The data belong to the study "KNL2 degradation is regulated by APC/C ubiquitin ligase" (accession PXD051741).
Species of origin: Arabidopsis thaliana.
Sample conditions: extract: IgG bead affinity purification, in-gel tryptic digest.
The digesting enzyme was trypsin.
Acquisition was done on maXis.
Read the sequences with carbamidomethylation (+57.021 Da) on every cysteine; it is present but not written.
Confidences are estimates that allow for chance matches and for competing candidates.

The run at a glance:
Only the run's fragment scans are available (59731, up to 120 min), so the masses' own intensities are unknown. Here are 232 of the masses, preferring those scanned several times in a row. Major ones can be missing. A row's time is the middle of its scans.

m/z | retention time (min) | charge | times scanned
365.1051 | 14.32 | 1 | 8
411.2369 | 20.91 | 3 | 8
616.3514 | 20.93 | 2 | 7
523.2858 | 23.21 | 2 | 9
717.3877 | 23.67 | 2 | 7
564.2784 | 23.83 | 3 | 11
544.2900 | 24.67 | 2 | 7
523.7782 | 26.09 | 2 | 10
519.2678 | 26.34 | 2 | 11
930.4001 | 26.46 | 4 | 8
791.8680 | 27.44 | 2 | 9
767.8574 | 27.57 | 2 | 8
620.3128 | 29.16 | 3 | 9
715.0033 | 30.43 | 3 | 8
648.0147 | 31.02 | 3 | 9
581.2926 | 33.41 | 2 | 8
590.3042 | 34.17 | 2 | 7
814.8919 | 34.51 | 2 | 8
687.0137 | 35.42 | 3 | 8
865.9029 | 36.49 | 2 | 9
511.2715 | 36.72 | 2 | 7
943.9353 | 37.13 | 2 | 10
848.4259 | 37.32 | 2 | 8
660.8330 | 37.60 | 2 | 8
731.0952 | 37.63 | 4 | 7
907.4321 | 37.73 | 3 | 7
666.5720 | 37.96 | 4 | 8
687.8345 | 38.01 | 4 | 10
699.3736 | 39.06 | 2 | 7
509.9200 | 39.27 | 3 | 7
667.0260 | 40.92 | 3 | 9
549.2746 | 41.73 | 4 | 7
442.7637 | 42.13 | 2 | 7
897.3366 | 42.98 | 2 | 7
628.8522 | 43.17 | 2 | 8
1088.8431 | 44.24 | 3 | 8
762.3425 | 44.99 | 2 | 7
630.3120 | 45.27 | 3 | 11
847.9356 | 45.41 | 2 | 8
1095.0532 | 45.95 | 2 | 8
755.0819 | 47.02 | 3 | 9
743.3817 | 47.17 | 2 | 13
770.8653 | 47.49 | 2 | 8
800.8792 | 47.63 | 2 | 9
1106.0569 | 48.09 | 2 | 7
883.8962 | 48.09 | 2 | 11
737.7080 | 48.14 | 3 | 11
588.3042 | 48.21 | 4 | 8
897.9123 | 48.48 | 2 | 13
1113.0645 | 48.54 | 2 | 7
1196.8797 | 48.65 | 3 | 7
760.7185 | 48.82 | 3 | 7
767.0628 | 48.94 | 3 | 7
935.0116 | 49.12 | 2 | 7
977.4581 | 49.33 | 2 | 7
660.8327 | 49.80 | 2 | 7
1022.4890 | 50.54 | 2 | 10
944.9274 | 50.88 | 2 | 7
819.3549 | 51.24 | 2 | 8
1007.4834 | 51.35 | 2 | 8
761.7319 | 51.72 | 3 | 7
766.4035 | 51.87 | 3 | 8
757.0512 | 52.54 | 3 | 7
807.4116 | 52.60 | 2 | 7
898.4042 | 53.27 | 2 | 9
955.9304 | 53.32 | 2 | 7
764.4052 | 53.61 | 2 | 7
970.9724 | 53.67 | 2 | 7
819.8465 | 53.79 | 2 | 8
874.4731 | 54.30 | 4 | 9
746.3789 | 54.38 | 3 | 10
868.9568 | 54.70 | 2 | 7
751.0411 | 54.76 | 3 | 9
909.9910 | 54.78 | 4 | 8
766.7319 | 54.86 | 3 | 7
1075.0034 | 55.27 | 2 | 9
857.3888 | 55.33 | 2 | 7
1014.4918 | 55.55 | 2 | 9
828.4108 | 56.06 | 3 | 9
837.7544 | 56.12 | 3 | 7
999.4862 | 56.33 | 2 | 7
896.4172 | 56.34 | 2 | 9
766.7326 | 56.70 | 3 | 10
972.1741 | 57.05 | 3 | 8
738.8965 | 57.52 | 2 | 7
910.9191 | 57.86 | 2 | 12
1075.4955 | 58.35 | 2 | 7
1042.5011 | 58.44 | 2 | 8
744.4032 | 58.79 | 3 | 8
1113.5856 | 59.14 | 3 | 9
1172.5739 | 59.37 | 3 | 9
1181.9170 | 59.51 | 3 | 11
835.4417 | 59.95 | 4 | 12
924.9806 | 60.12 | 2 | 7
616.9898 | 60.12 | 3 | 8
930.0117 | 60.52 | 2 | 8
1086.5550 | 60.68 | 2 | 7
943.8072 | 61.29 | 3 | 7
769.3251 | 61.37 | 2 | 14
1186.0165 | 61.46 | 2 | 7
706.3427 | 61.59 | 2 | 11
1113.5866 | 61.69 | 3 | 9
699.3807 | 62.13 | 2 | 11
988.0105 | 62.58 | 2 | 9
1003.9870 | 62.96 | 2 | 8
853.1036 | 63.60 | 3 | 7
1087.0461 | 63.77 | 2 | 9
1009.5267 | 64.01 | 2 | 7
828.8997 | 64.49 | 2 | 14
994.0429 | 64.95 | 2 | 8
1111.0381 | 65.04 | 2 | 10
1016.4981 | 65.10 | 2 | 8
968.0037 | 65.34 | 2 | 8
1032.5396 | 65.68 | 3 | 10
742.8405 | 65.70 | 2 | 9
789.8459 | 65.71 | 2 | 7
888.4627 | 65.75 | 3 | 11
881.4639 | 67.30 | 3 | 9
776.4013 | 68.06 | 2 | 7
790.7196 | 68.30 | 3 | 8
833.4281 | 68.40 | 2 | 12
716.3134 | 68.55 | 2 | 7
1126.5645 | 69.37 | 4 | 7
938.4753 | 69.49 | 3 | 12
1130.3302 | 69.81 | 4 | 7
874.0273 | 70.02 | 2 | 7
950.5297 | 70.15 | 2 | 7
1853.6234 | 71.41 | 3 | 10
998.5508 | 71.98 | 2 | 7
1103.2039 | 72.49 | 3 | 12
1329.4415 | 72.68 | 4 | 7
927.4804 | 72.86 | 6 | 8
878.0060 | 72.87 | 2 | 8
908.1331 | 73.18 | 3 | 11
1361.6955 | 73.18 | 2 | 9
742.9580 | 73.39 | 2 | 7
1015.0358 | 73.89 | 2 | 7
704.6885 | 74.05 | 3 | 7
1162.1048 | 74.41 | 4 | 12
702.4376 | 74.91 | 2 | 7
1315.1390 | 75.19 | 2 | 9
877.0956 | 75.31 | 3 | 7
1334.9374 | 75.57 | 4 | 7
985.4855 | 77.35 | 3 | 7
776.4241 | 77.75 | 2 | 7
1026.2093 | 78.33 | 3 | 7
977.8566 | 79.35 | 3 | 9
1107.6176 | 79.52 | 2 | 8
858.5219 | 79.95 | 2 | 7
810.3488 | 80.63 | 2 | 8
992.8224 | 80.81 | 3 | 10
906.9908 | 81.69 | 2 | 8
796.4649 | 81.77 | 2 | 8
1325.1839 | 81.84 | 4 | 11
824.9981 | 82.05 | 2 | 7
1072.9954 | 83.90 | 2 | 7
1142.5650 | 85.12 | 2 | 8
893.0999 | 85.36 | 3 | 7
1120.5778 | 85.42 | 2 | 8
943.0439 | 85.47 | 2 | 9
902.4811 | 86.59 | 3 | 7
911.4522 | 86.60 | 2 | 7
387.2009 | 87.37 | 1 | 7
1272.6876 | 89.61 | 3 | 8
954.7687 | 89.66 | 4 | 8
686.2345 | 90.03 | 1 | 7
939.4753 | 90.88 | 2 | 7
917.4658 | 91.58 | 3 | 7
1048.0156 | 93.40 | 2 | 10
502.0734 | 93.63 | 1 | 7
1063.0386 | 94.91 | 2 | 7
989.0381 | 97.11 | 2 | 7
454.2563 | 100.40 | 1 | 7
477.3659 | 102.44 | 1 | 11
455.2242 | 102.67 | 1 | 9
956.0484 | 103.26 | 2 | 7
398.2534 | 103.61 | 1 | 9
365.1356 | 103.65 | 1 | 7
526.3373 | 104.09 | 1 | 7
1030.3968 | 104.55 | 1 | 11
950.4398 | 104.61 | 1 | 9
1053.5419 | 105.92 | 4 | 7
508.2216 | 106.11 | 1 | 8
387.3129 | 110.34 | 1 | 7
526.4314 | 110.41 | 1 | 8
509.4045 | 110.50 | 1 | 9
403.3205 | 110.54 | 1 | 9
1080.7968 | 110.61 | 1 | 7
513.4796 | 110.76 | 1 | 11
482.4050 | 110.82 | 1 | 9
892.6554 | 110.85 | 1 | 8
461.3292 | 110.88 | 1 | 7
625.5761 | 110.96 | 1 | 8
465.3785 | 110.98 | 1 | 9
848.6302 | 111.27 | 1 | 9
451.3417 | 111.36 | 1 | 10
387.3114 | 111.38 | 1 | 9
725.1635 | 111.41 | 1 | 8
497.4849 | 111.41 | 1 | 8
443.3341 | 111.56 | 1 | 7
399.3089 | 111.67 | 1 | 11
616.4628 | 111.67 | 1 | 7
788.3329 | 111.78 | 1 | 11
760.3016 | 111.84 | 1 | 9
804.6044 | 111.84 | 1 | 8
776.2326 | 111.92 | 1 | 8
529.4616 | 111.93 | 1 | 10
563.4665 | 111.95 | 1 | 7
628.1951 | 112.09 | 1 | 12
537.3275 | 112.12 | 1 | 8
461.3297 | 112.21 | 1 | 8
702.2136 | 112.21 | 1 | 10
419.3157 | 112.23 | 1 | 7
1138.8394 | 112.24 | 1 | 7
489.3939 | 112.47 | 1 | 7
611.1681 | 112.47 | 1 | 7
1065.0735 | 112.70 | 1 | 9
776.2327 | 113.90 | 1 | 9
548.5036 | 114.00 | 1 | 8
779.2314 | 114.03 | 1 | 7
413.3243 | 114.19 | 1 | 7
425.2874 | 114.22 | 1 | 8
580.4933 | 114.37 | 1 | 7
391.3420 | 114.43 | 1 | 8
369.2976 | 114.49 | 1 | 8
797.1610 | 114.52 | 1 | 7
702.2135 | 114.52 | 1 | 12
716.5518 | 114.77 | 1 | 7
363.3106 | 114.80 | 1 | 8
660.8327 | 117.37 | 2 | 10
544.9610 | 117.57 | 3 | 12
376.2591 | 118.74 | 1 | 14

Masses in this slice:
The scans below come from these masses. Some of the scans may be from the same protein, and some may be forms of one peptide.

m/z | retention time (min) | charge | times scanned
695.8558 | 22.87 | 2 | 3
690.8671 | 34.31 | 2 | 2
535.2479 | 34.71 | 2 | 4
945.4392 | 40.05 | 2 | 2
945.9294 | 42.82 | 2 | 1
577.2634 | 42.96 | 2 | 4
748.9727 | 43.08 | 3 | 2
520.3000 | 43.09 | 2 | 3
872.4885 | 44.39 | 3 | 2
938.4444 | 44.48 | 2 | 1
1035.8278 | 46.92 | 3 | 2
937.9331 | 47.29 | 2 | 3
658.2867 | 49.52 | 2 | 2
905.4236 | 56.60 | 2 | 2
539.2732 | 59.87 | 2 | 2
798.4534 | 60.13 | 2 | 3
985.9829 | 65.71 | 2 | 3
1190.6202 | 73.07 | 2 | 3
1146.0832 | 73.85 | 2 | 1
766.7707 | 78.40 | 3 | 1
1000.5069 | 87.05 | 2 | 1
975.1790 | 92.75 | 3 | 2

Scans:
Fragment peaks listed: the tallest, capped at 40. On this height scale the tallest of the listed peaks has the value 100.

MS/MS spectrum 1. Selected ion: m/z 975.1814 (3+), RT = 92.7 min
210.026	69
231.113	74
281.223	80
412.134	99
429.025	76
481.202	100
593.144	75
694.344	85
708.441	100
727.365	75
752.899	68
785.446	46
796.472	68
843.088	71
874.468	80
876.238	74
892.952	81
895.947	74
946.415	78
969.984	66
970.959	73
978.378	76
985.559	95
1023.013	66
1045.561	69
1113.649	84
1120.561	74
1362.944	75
Ion assignments: none
Putative peptide: no peptide assigned

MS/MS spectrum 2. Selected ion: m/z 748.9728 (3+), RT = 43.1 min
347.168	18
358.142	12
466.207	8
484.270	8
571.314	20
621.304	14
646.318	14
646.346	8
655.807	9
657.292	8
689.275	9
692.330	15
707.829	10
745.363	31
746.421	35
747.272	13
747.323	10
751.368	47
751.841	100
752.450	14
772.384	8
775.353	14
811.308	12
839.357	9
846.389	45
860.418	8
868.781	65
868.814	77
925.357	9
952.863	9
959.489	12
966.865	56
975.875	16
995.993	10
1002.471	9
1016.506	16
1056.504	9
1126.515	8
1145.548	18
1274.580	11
Ion assignments: 689.275 = b(12)++, 811.308 = b(14)++, 868.814 = b(15)++, 925.357 = b(16)++, 975.875 = b(17)++, 966.865 = b(17)-H2O++
Putative peptide: IAHDVHDDDEDDDEDLTIY
Estimated confidence: probable, 85%
Source protein: Golgin candidate 4 (GC4, Q8VYU6)

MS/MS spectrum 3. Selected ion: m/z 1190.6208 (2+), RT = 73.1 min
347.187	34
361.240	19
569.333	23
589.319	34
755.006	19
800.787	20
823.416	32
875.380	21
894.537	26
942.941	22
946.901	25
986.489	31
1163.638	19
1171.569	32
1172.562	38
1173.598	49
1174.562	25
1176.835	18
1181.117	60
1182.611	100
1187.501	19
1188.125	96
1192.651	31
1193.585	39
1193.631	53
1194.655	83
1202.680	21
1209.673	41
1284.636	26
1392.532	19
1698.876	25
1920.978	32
Ion assignments: 347.187 = y(3), 589.319 = y(5), 823.416 = y(7), 986.489 = y(8), 1171.569 = y(10), 1284.636 = y(11), 569.333 = b(5), 1209.673 = b(11), 1920.978 = b(17), 1192.651 = b(11)-NH3, 1172.562 = y(10) isotope
Putative peptide: NVELLNLQTALGQYYAEIEAK
Estimated confidence: probable, 90%
Source protein: Golgin candidate 4 (GC4, Q8VYU6) (or a close relative)

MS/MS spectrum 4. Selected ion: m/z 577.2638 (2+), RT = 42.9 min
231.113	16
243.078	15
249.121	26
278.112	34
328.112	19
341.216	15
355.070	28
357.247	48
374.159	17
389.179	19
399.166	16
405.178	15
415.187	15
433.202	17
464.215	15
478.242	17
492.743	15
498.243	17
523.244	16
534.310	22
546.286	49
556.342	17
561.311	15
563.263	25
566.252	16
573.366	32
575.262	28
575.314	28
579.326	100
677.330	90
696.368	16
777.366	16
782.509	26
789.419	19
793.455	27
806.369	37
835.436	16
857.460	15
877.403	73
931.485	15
Ion assignments: 433.202 = y(3), 546.286 = y(4), 677.330 = y(5), 806.369 = y(6), 877.403 = y(7), 249.121 = a(2)
Putative peptide: EFAEMLEER
Estimated confidence: confident, 99%
Source protein: Golgin candidate 4 (GC4, Q8VYU6)

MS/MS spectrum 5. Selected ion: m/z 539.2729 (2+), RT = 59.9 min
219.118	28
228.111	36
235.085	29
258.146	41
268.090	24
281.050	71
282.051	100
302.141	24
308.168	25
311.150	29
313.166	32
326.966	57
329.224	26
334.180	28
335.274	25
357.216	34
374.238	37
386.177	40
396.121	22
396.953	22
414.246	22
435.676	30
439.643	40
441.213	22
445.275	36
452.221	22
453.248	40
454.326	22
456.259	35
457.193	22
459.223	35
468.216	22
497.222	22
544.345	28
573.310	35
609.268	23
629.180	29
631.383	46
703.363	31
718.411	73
Ion assignments: 374.238 = y(3), 445.275 = y(4), 544.345 = y(5), 631.383 = y(6), 718.411 = y(7), 357.216 = y(3)-NH3
Putative peptide: (+42.01)-MWSSVANLK
Estimated confidence: confident, 99%
Source protein: Golgin candidate 4 (GC4, Q8VYU6)

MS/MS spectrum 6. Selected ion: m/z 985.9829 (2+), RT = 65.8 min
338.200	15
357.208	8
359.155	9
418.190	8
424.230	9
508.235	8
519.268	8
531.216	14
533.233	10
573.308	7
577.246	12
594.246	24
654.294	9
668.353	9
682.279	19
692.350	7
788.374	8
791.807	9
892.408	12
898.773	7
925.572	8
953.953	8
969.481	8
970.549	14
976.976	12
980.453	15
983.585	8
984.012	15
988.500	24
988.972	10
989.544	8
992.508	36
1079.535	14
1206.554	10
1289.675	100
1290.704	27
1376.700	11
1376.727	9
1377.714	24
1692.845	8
Ion assignments: 992.508 = y(8), 1079.535 = y(9), 1289.675 = y(11), 1376.700 = y(12), 1692.845 = y(16), 682.279 = b(7), 892.408 = b(9), 519.268 = y(4)-NH3, 577.246 = b(6)-H2O, 976.976 = p-H2O++
Putative peptide: FMTSGASPLSPEVMEFLK
Estimated confidence: probable, 90%
Source protein: Long chain acyl-CoA synthetase 6, peroxisomal (LACS6, Q8LPS1)

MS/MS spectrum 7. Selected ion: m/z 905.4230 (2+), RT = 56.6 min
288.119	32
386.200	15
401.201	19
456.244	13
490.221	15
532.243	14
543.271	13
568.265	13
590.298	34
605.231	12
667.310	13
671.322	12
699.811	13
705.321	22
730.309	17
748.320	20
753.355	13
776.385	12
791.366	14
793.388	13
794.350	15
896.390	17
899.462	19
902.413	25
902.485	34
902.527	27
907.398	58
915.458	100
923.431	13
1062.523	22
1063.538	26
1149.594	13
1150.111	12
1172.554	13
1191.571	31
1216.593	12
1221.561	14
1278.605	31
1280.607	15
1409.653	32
Ion assignments: none
Putative peptide: no confident match

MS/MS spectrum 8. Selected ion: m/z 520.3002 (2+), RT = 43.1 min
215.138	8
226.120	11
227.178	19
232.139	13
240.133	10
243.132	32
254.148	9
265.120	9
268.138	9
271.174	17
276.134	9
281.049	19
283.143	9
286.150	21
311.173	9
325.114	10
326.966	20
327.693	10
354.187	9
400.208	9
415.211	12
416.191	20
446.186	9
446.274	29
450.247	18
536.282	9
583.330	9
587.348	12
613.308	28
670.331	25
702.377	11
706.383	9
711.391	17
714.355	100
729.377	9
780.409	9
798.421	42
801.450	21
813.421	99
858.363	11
Ion assignments: 450.247 = y(3), 613.308 = y(4), 714.355 = y(5), 813.421 = y(6), 227.178 = b(2), 286.150 = y(2)-NH3
Putative peptide: LLVTYFQR
Estimated confidence: confident, 98%
Source protein: Golgin candidate 4 (GC4, Q8VYU6)

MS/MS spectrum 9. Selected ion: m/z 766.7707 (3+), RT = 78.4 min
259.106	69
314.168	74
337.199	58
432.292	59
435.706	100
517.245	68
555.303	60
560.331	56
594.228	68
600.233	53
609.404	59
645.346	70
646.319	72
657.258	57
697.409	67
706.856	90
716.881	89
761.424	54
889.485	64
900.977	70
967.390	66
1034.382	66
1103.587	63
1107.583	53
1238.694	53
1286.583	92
Ion assignments: none
Putative peptide: unknown

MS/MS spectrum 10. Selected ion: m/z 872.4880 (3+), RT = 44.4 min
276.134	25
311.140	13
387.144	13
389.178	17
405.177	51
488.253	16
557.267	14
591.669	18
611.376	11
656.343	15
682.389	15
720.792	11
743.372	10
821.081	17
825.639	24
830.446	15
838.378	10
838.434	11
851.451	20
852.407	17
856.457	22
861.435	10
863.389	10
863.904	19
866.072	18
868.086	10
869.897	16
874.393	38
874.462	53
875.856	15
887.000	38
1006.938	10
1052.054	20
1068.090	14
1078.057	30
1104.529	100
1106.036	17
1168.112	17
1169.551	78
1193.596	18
Ion assignments: none
Putative peptide: no peptide assigned

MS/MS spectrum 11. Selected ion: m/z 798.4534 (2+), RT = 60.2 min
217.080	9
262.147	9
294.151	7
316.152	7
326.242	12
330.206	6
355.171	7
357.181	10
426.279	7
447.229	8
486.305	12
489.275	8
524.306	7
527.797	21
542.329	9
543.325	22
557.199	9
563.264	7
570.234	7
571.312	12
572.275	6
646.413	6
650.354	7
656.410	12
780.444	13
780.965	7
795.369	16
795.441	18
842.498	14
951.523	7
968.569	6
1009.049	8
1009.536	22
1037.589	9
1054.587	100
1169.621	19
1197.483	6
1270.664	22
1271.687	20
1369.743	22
Ion assignments: 486.305 = y(4), 543.325 = y(5), 656.410 = y(6), 842.498 = y(8), 1054.587 = y(10), 527.797 = y(10)++, 1169.621 = y(11), 1270.664 = y(12), 1369.743 = y(13), 326.242 = b(3), 542.329 = b(5), 524.306 = b(5)-H2O, 316.152 = int(VTD)
Putative peptide: ILVTDPDSVLGPLTR
Estimated confidence: confident, 99%
Source protein: Eukaryotic translation initiation factor 2 subunit alpha homolog (At2g40290, Q9SIZ2)

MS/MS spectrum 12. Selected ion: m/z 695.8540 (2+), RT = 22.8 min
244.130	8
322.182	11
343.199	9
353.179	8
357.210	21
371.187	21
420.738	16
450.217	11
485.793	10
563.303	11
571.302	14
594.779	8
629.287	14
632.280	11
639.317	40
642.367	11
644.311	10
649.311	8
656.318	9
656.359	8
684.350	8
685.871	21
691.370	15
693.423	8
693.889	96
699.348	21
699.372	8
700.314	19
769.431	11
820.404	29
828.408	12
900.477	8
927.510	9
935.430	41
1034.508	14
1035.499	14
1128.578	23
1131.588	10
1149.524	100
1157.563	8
Ion assignments: 450.217 = y(4), 563.303 = y(5), 691.370 = y(6), 820.404 = y(7), 935.430 = y(8), 1034.508 = y(9), 1149.524 = y(10), 639.317 = y(11)++, 357.210 = b(3), 571.302 = b(5), 828.408 = b(7), 1157.563 = b(10), 244.130 = int(KD), 343.199 = int(KDV)
Putative peptide: LKDVDEQLESSK
Estimated confidence: confident, 99%
Source protein: Golgin candidate 4 (GC4, Q8VYU6)

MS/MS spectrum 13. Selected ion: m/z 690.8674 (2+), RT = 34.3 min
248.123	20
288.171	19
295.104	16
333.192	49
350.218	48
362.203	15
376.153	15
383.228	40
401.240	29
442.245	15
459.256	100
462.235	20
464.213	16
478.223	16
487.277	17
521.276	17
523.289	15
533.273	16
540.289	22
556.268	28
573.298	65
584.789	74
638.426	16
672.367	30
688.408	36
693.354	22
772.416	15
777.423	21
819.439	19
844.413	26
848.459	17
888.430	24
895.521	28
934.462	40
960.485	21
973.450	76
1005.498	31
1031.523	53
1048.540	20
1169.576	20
Ion assignments: 333.192 = y(2), 462.235 = y(3), 533.273 = y(4), 960.485 = y(8), 1031.523 = y(9), 584.789 = y(10)++, 350.218 = b(3), 777.423 = b(7), 848.459 = b(8), 1048.540 = b(10)
Putative peptide: VLHAENIAAEWK
Estimated confidence: confident, 99%
Source protein: Golgin candidate 4 (GC4, Q8VYU6)

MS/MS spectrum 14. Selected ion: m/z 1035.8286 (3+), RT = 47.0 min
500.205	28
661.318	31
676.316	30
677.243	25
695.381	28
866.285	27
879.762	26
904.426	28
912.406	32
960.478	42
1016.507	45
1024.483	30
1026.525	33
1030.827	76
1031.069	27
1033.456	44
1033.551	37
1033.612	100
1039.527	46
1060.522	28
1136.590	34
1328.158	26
Ion assignments: none
Putative peptide: no peptide assigned

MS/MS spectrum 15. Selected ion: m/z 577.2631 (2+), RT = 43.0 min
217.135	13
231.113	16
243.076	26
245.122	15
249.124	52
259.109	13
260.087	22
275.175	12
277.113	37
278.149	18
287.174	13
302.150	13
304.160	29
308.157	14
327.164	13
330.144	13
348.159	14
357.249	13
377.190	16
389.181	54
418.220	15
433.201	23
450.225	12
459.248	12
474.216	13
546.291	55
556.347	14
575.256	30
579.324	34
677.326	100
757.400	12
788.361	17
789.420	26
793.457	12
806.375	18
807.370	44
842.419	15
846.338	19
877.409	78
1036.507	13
Same precursor as scan 4 and at about the same time. The peaks in common include that scan's y(3), y(4), y(5), y(6) and y(7).
Ion assignments: 304.160 = y(2), 433.201 = y(3), 546.291 = y(4), 677.326 = y(5), 806.375 = y(6), 877.409 = y(7), 277.113 = b(2), 348.159 = b(3), 788.361 = y(6)-H2O, 259.109 = b(2)-H2O, 330.144 = b(3)-H2O, 249.124 = a(2)
Putative peptide: EFAEMLEER
Estimated confidence: confident, 99%
Source protein: Golgin candidate 4 (GC4, Q8VYU6)

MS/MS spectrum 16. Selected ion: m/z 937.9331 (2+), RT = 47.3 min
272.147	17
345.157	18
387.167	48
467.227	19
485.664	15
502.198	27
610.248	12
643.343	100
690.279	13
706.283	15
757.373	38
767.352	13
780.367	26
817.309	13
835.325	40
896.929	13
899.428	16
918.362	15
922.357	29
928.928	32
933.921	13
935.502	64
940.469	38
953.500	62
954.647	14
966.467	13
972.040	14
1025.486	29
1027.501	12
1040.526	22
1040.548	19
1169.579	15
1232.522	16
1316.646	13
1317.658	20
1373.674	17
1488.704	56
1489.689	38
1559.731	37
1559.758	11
Ion assignments: 643.343 = y(5), 757.373 = y(6), 953.500 = y(8), 1040.548 = y(9), 1169.579 = y(10), 1316.646 = y(11), 1373.674 = y(12), 1488.704 = y(13), 1559.731 = y(14), 780.367 = y(14)++, 387.167 = b(4), 502.198 = b(5), 706.283 = b(7), 835.325 = b(8), 922.357 = b(9), 1232.522 = b(12), 935.502 = y(8)-H2O, 817.309 = b(8)-H2O, 928.928 = p-H2O++, 1317.658 = y(11) isotope
Putative peptide: SPMAN(+0.98)GFESPVNPEIER
Estimated confidence: confident, 99%
Source protein: Golgin candidate 4 (GC4, Q8VYU6)

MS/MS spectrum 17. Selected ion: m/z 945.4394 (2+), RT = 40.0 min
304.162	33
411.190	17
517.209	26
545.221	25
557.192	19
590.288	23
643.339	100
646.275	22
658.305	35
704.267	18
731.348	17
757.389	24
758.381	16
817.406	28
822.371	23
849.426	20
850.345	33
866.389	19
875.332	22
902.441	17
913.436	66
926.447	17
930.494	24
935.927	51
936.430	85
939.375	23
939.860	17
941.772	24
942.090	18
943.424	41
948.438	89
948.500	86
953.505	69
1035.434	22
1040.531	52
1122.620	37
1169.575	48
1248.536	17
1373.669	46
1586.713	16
Against scan 16, the neutral mass is about 15.01 Da heavier. The peaks in common include scan 16's y(5), y(6), y(8), y(9), y(10) and y(12). Shifted by that mass: that scan's b(5) to 517.209, b(8) to 850.345.
Ion assignments: 304.162 = y(2), 643.339 = y(5), 757.389 = y(6), 953.505 = y(8), 1040.531 = y(9), 1169.575 = y(10), 1373.669 = y(12), 517.209 = b(5), 850.345 = b(8), 1586.713 = b(15), 704.267 = b(7)-NH3, 913.436 = p-CH4SO++, 936.430 = p-H2O++
Putative peptide: SPM(+15.99)ANGFESPVNPEIER
Estimated confidence: probable, 90%
Source protein: Golgin candidate 4 (GC4, Q8VYU6)

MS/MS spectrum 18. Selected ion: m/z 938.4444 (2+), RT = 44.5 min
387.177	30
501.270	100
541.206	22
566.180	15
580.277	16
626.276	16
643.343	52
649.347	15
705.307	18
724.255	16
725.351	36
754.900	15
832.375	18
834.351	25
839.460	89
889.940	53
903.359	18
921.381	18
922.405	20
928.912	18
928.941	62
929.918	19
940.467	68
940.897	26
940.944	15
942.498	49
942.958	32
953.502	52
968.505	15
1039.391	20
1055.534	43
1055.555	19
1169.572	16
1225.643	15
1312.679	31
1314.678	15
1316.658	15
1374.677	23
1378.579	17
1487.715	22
Ion assignments: 643.343 = y(5), 953.502 = y(8), 1169.572 = y(10), 1316.658 = y(11), 1487.715 = y(13), 387.177 = b(4), 705.307 = b(7), 834.351 = b(8), 921.381 = b(9), 541.206 = b(6)-NH3, 903.359 = b(9)-H2O, 928.941 = p-NH3++
Putative peptide: SPMANGFESPVNPEIER as its M+2 isotope
Estimated confidence: probable, 90%
Source protein: Golgin candidate 4 (GC4, Q8VYU6)

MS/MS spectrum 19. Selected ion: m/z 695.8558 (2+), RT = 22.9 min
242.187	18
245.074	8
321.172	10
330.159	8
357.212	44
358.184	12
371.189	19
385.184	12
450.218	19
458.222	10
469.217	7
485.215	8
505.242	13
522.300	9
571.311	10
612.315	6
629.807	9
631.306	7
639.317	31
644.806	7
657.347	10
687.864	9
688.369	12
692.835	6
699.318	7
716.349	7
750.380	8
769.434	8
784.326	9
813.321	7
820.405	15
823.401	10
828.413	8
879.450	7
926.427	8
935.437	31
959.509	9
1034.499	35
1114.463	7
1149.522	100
Same precursor as scan 12 and at about the same time. The peaks in common include that scan's b(5), b(7), y(4), y(7), y(8), y(9), y(10) and y(11)++.
Ion assignments: 321.172 = y(3), 450.218 = y(4), 820.405 = y(7), 935.437 = y(8), 1034.499 = y(9), 1149.522 = y(10), 639.317 = y(11)++, 242.187 = b(2), 357.212 = b(3), 571.311 = b(5), 828.413 = b(7), 458.222 = int(KDVD)
Putative peptide: LKDVDEQLESSK
Estimated confidence: confident, 99%
Source protein: Golgin candidate 4 (GC4, Q8VYU6)

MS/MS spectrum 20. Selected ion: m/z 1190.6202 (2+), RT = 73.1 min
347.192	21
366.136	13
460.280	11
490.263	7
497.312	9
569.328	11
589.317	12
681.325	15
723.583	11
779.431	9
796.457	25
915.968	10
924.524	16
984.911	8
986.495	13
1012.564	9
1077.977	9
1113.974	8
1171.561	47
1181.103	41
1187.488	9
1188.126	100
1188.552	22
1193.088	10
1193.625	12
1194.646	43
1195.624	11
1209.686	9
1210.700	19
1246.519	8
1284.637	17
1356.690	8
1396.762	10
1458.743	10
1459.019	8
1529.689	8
The same precursor as scan 3 and at about the same time. Recurring here: scan 3's b(5), b(11), y(3), y(5), y(8), y(10) and y(11).
Ion assignments: 347.192 = y(3), 460.280 = y(4), 589.317 = y(5), 986.495 = y(8), 1171.561 = y(10), 1284.637 = y(11), 569.328 = b(5), 796.457 = b(7), 924.524 = b(8), 1209.686 = b(11), 779.431 = b(7)-NH3
Putative peptide: NVELLNLQTALGQYYAEIEAK
Estimated confidence: probable, 90%
Source protein: Golgin candidate 4 (GC4, Q8VYU6) (or a close relative)

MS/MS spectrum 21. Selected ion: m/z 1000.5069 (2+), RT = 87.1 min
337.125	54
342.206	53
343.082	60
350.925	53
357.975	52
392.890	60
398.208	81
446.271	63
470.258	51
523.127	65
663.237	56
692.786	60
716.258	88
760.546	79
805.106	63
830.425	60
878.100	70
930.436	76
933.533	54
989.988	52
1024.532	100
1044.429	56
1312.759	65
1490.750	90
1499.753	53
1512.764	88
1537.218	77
Ion assignments: none
Putative peptide: no reliable match

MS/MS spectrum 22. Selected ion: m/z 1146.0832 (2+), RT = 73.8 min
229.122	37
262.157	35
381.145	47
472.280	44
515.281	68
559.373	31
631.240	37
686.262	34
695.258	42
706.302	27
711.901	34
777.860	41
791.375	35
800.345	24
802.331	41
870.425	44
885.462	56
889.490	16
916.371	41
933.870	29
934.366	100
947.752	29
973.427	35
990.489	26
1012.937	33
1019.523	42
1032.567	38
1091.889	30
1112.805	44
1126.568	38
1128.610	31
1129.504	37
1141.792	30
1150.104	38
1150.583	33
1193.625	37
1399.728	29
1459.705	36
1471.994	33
Ion assignments: none
Putative peptide: unknown

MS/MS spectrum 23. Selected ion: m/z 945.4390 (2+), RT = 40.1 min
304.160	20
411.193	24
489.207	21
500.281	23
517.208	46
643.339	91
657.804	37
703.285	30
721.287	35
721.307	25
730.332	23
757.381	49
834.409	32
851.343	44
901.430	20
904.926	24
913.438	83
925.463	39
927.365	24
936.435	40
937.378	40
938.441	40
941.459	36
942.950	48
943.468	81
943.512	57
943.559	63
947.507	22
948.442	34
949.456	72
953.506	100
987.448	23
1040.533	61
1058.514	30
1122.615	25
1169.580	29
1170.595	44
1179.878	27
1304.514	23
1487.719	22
Same precursor as scan 17 and at about the same time. The peaks in common include that scan's b(5), y(2), y(5), y(6), y(8), y(9) and y(10).
Ion assignments: 304.160 = y(2), 643.339 = y(5), 757.381 = y(6), 953.506 = y(8), 1040.533 = y(9), 1169.580 = y(10), 1487.719 = y(13), 517.208 = b(5), 721.307 = b(7), 937.378 = b(9), 703.285 = b(7)-H2O, 913.438 = p-CH4SO++, 936.435 = p-H2O++
Putative peptide: SPM(+15.99)ANGFESPVNPEIER
Estimated confidence: confident, 99%
Source protein: Golgin candidate 4 (GC4, Q8VYU6)

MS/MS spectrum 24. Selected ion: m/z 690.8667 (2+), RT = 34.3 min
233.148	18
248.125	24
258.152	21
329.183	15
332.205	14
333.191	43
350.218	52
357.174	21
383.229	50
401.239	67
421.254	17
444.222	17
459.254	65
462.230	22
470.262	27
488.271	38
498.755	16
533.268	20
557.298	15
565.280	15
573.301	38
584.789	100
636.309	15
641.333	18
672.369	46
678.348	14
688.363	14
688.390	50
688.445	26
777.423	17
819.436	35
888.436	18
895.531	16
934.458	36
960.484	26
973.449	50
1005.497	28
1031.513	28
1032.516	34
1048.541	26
The same precursor as scan 13 and at about the same time. Shared peaks include that scan's b(7), b(10), y(2), y(3), y(4), y(8), y(9) and y(10)++.
Ion assignments: 333.191 = y(2), 462.230 = y(3), 533.268 = y(4), 960.484 = y(8), 1031.513 = y(9), 584.789 = y(10)++, 641.333 = y(11)++, 350.218 = b(3), 421.254 = b(4), 777.423 = b(7), 1048.541 = b(10), 444.222 = y(3)-H2O, 332.205 = b(3)-H2O, 357.174 = int(ENI), 1032.516 = y(9) isotope
Putative peptide: VLHAENIAAEWK
Estimated confidence: confident, 99%
Source protein: Golgin candidate 4 (GC4, Q8VYU6)

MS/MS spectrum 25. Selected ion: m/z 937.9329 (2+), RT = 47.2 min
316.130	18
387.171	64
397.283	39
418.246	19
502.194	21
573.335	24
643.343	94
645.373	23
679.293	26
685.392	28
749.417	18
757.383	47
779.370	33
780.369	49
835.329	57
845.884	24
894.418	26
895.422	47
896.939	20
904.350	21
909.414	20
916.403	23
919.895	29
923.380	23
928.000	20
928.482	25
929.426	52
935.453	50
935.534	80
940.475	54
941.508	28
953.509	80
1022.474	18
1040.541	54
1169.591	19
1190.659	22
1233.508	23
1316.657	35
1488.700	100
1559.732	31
Same precursor as scan 16 and at about the same time. Recurring here: scan 16's y(6), y(8), y(9), y(10), y(11), y(13), y(14) and y(14)++.
Ion assignments: 643.343 = y(5), 757.383 = y(6), 953.509 = y(8), 1040.541 = y(9), 1169.591 = y(10), 1316.657 = y(11), 1488.700 = y(13), 1559.732 = y(14), 780.369 = y(14)++, 845.884 = y(15)++, 894.418 = y(16)++, 316.130 = b(3), 387.171 = b(4), 502.194 = b(5), 835.329 = b(8), 904.350 = b(9)-H2O, 929.426 = p-NH3++
Putative peptide: SPMAN(+0.98)GFESPVNPEIER
Estimated confidence: confident, 99%
Source protein: Golgin candidate 4 (GC4, Q8VYU6)

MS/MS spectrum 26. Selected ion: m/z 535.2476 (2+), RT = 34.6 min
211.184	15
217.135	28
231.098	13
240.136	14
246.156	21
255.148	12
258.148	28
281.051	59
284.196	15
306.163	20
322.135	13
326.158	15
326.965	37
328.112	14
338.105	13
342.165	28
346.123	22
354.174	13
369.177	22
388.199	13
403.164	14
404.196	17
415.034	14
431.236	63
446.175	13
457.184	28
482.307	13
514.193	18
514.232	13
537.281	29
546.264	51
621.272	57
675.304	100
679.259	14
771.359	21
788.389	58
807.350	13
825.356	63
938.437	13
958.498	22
Ion assignments: 621.272 = y(5), 825.356 = y(7), 938.437 = y(8), 258.148 = y(2)-H2O, 807.350 = y(7)-H2O, 217.135 = a(2)
Putative peptide: MLGFSEEEK
Estimated confidence: likely, 75%
Source protein: Golgin candidate 4 (GC4, Q8VYU6), if the peptide is right

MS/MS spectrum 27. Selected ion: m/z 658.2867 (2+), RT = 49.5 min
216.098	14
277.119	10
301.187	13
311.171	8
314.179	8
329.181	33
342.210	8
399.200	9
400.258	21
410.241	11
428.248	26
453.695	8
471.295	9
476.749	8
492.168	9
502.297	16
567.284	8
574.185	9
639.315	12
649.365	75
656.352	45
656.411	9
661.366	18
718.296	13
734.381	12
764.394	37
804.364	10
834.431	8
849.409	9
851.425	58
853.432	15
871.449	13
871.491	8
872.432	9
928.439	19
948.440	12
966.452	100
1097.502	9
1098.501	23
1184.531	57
Ion assignments: 502.297 = y(4), 649.365 = y(5), 764.394 = y(6), 851.425 = y(7), 966.452 = y(8), 1097.502 = y(9), 1184.531 = y(10), 948.440 = y(8)-H2O
Putative peptide: MSMDSDFLVDR
Estimated confidence: confident, 99%
Source protein: Golgin candidate 4 (GC4, Q8VYU6)

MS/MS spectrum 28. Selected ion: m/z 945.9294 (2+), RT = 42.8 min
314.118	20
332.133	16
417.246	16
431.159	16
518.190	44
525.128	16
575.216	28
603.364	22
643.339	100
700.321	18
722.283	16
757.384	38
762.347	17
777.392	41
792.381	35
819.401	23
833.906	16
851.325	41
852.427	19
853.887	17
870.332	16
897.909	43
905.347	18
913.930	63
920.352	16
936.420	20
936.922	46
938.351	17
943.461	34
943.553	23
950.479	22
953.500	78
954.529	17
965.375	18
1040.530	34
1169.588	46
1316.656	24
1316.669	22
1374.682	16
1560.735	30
Against scan 17, the neutral mass is about 0.98 Da heavier. Recurring here: scan 17's y(5), y(6), y(8), y(9) and y(10). Moved by the same mass: that scan's b(5) to 518.190, b(8) to 851.325.
Ion assignments: 417.246 = y(3), 643.339 = y(5), 757.384 = y(6), 953.500 = y(8), 1040.530 = y(9), 1169.588 = y(10), 1316.656 = y(11), 853.887 = y(15)++, 332.133 = b(3), 518.190 = b(5), 575.216 = b(6), 722.283 = b(7), 851.325 = b(8), 938.351 = b(9), 314.118 = b(3)-H2O, 920.352 = b(9)-H2O, 913.930 = p-CH4SO++, 936.922 = p-H2O++, 431.159 = int(PM(+15.99)AN(+0.98))
Putative peptide: SPM(+15.99)AN(+0.98)GFESPVNPEIER
Estimated confidence: probable, 95%
Source protein: Golgin candidate 4 (GC4, Q8VYU6)

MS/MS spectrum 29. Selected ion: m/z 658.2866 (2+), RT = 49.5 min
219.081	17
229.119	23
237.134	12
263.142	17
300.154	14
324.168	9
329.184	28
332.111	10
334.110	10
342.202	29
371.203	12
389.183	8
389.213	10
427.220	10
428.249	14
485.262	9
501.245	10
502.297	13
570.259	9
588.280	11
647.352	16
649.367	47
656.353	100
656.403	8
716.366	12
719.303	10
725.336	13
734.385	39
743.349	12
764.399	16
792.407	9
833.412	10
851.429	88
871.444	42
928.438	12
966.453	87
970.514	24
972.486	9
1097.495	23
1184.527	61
Same precursor as scan 27 and at about the same time. Recurring here: that scan's y(4), y(5), y(6), y(7), y(8), y(9) and y(10).
Ion assignments: 389.213 = y(3), 502.297 = y(4), 649.367 = y(5), 764.399 = y(6), 851.429 = y(7), 966.453 = y(8), 1097.495 = y(9), 1184.527 = y(10), 219.081 = b(2), 371.203 = y(3)-H2O, 833.412 = y(7)-H2O, 332.111 = b(3)-H2O, 334.110 = int(SMD)
Putative peptide: MSMDSDFLVDR
Estimated confidence: confident, 99%
Source protein: Golgin candidate 4 (GC4, Q8VYU6)

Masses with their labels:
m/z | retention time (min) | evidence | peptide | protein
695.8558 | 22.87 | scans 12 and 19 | LKDVDEQLESSK | GC4
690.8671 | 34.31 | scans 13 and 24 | VLHAENIAAEWK | GC4
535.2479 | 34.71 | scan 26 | MLGFSEEEK (uncertain) | GC4, if the peptide is right
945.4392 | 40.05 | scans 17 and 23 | SPM(+15.99)ANGFESPVNPEIER | GC4
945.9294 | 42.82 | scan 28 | SPM(+15.99)AN(+0.98)GFESPVNPEIER | GC4
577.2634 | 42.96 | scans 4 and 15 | EFAEMLEER | GC4
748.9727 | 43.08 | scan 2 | IAHDVHDDDEDDDEDLTIY | GC4
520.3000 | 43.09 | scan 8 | LLVTYFQR | GC4
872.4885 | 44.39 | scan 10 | unknown | -
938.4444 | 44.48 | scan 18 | SPMANGFESPVNPEIER as its M+2 isotope | GC4
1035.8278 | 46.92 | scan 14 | unknown | -
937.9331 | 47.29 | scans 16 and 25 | SPMAN(+0.98)GFESPVNPEIER | GC4
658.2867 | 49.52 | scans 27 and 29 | MSMDSDFLVDR | GC4
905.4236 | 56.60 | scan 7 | unknown | -
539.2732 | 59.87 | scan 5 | (+42.01)-MWSSVANLK | GC4
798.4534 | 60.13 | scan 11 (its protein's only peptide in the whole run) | ILVTDPDSVLGPLTR | At2g40290 (rests on one peptide)
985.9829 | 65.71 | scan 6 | FMTSGASPLSPEVMEFLK | LACS6
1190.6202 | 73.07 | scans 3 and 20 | NVELLNLQTALGQYYAEIEAK | GC4 (or a close relative)
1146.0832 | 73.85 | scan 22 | unknown | -
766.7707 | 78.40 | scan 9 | unknown | -
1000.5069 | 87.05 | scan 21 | unknown | -
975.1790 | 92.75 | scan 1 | unknown | -

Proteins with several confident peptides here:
- Scans 2, 3, 4, 5, 8, 12, 13, 15, 16, 17, 18, 19, 20, 23, 24, 25, 27, 28 and 29: 9 peptides of Golgin candidate 4 (GC4, Q8VYU6). These scans cover residues 1-9, 15-33, 53-69, 186-194, 463-483, 504-515, 525-536, 563-573 and 579-586 of its 725 residues. 1 of the peptides could also come from a close relative. Scan 26 may belong here too.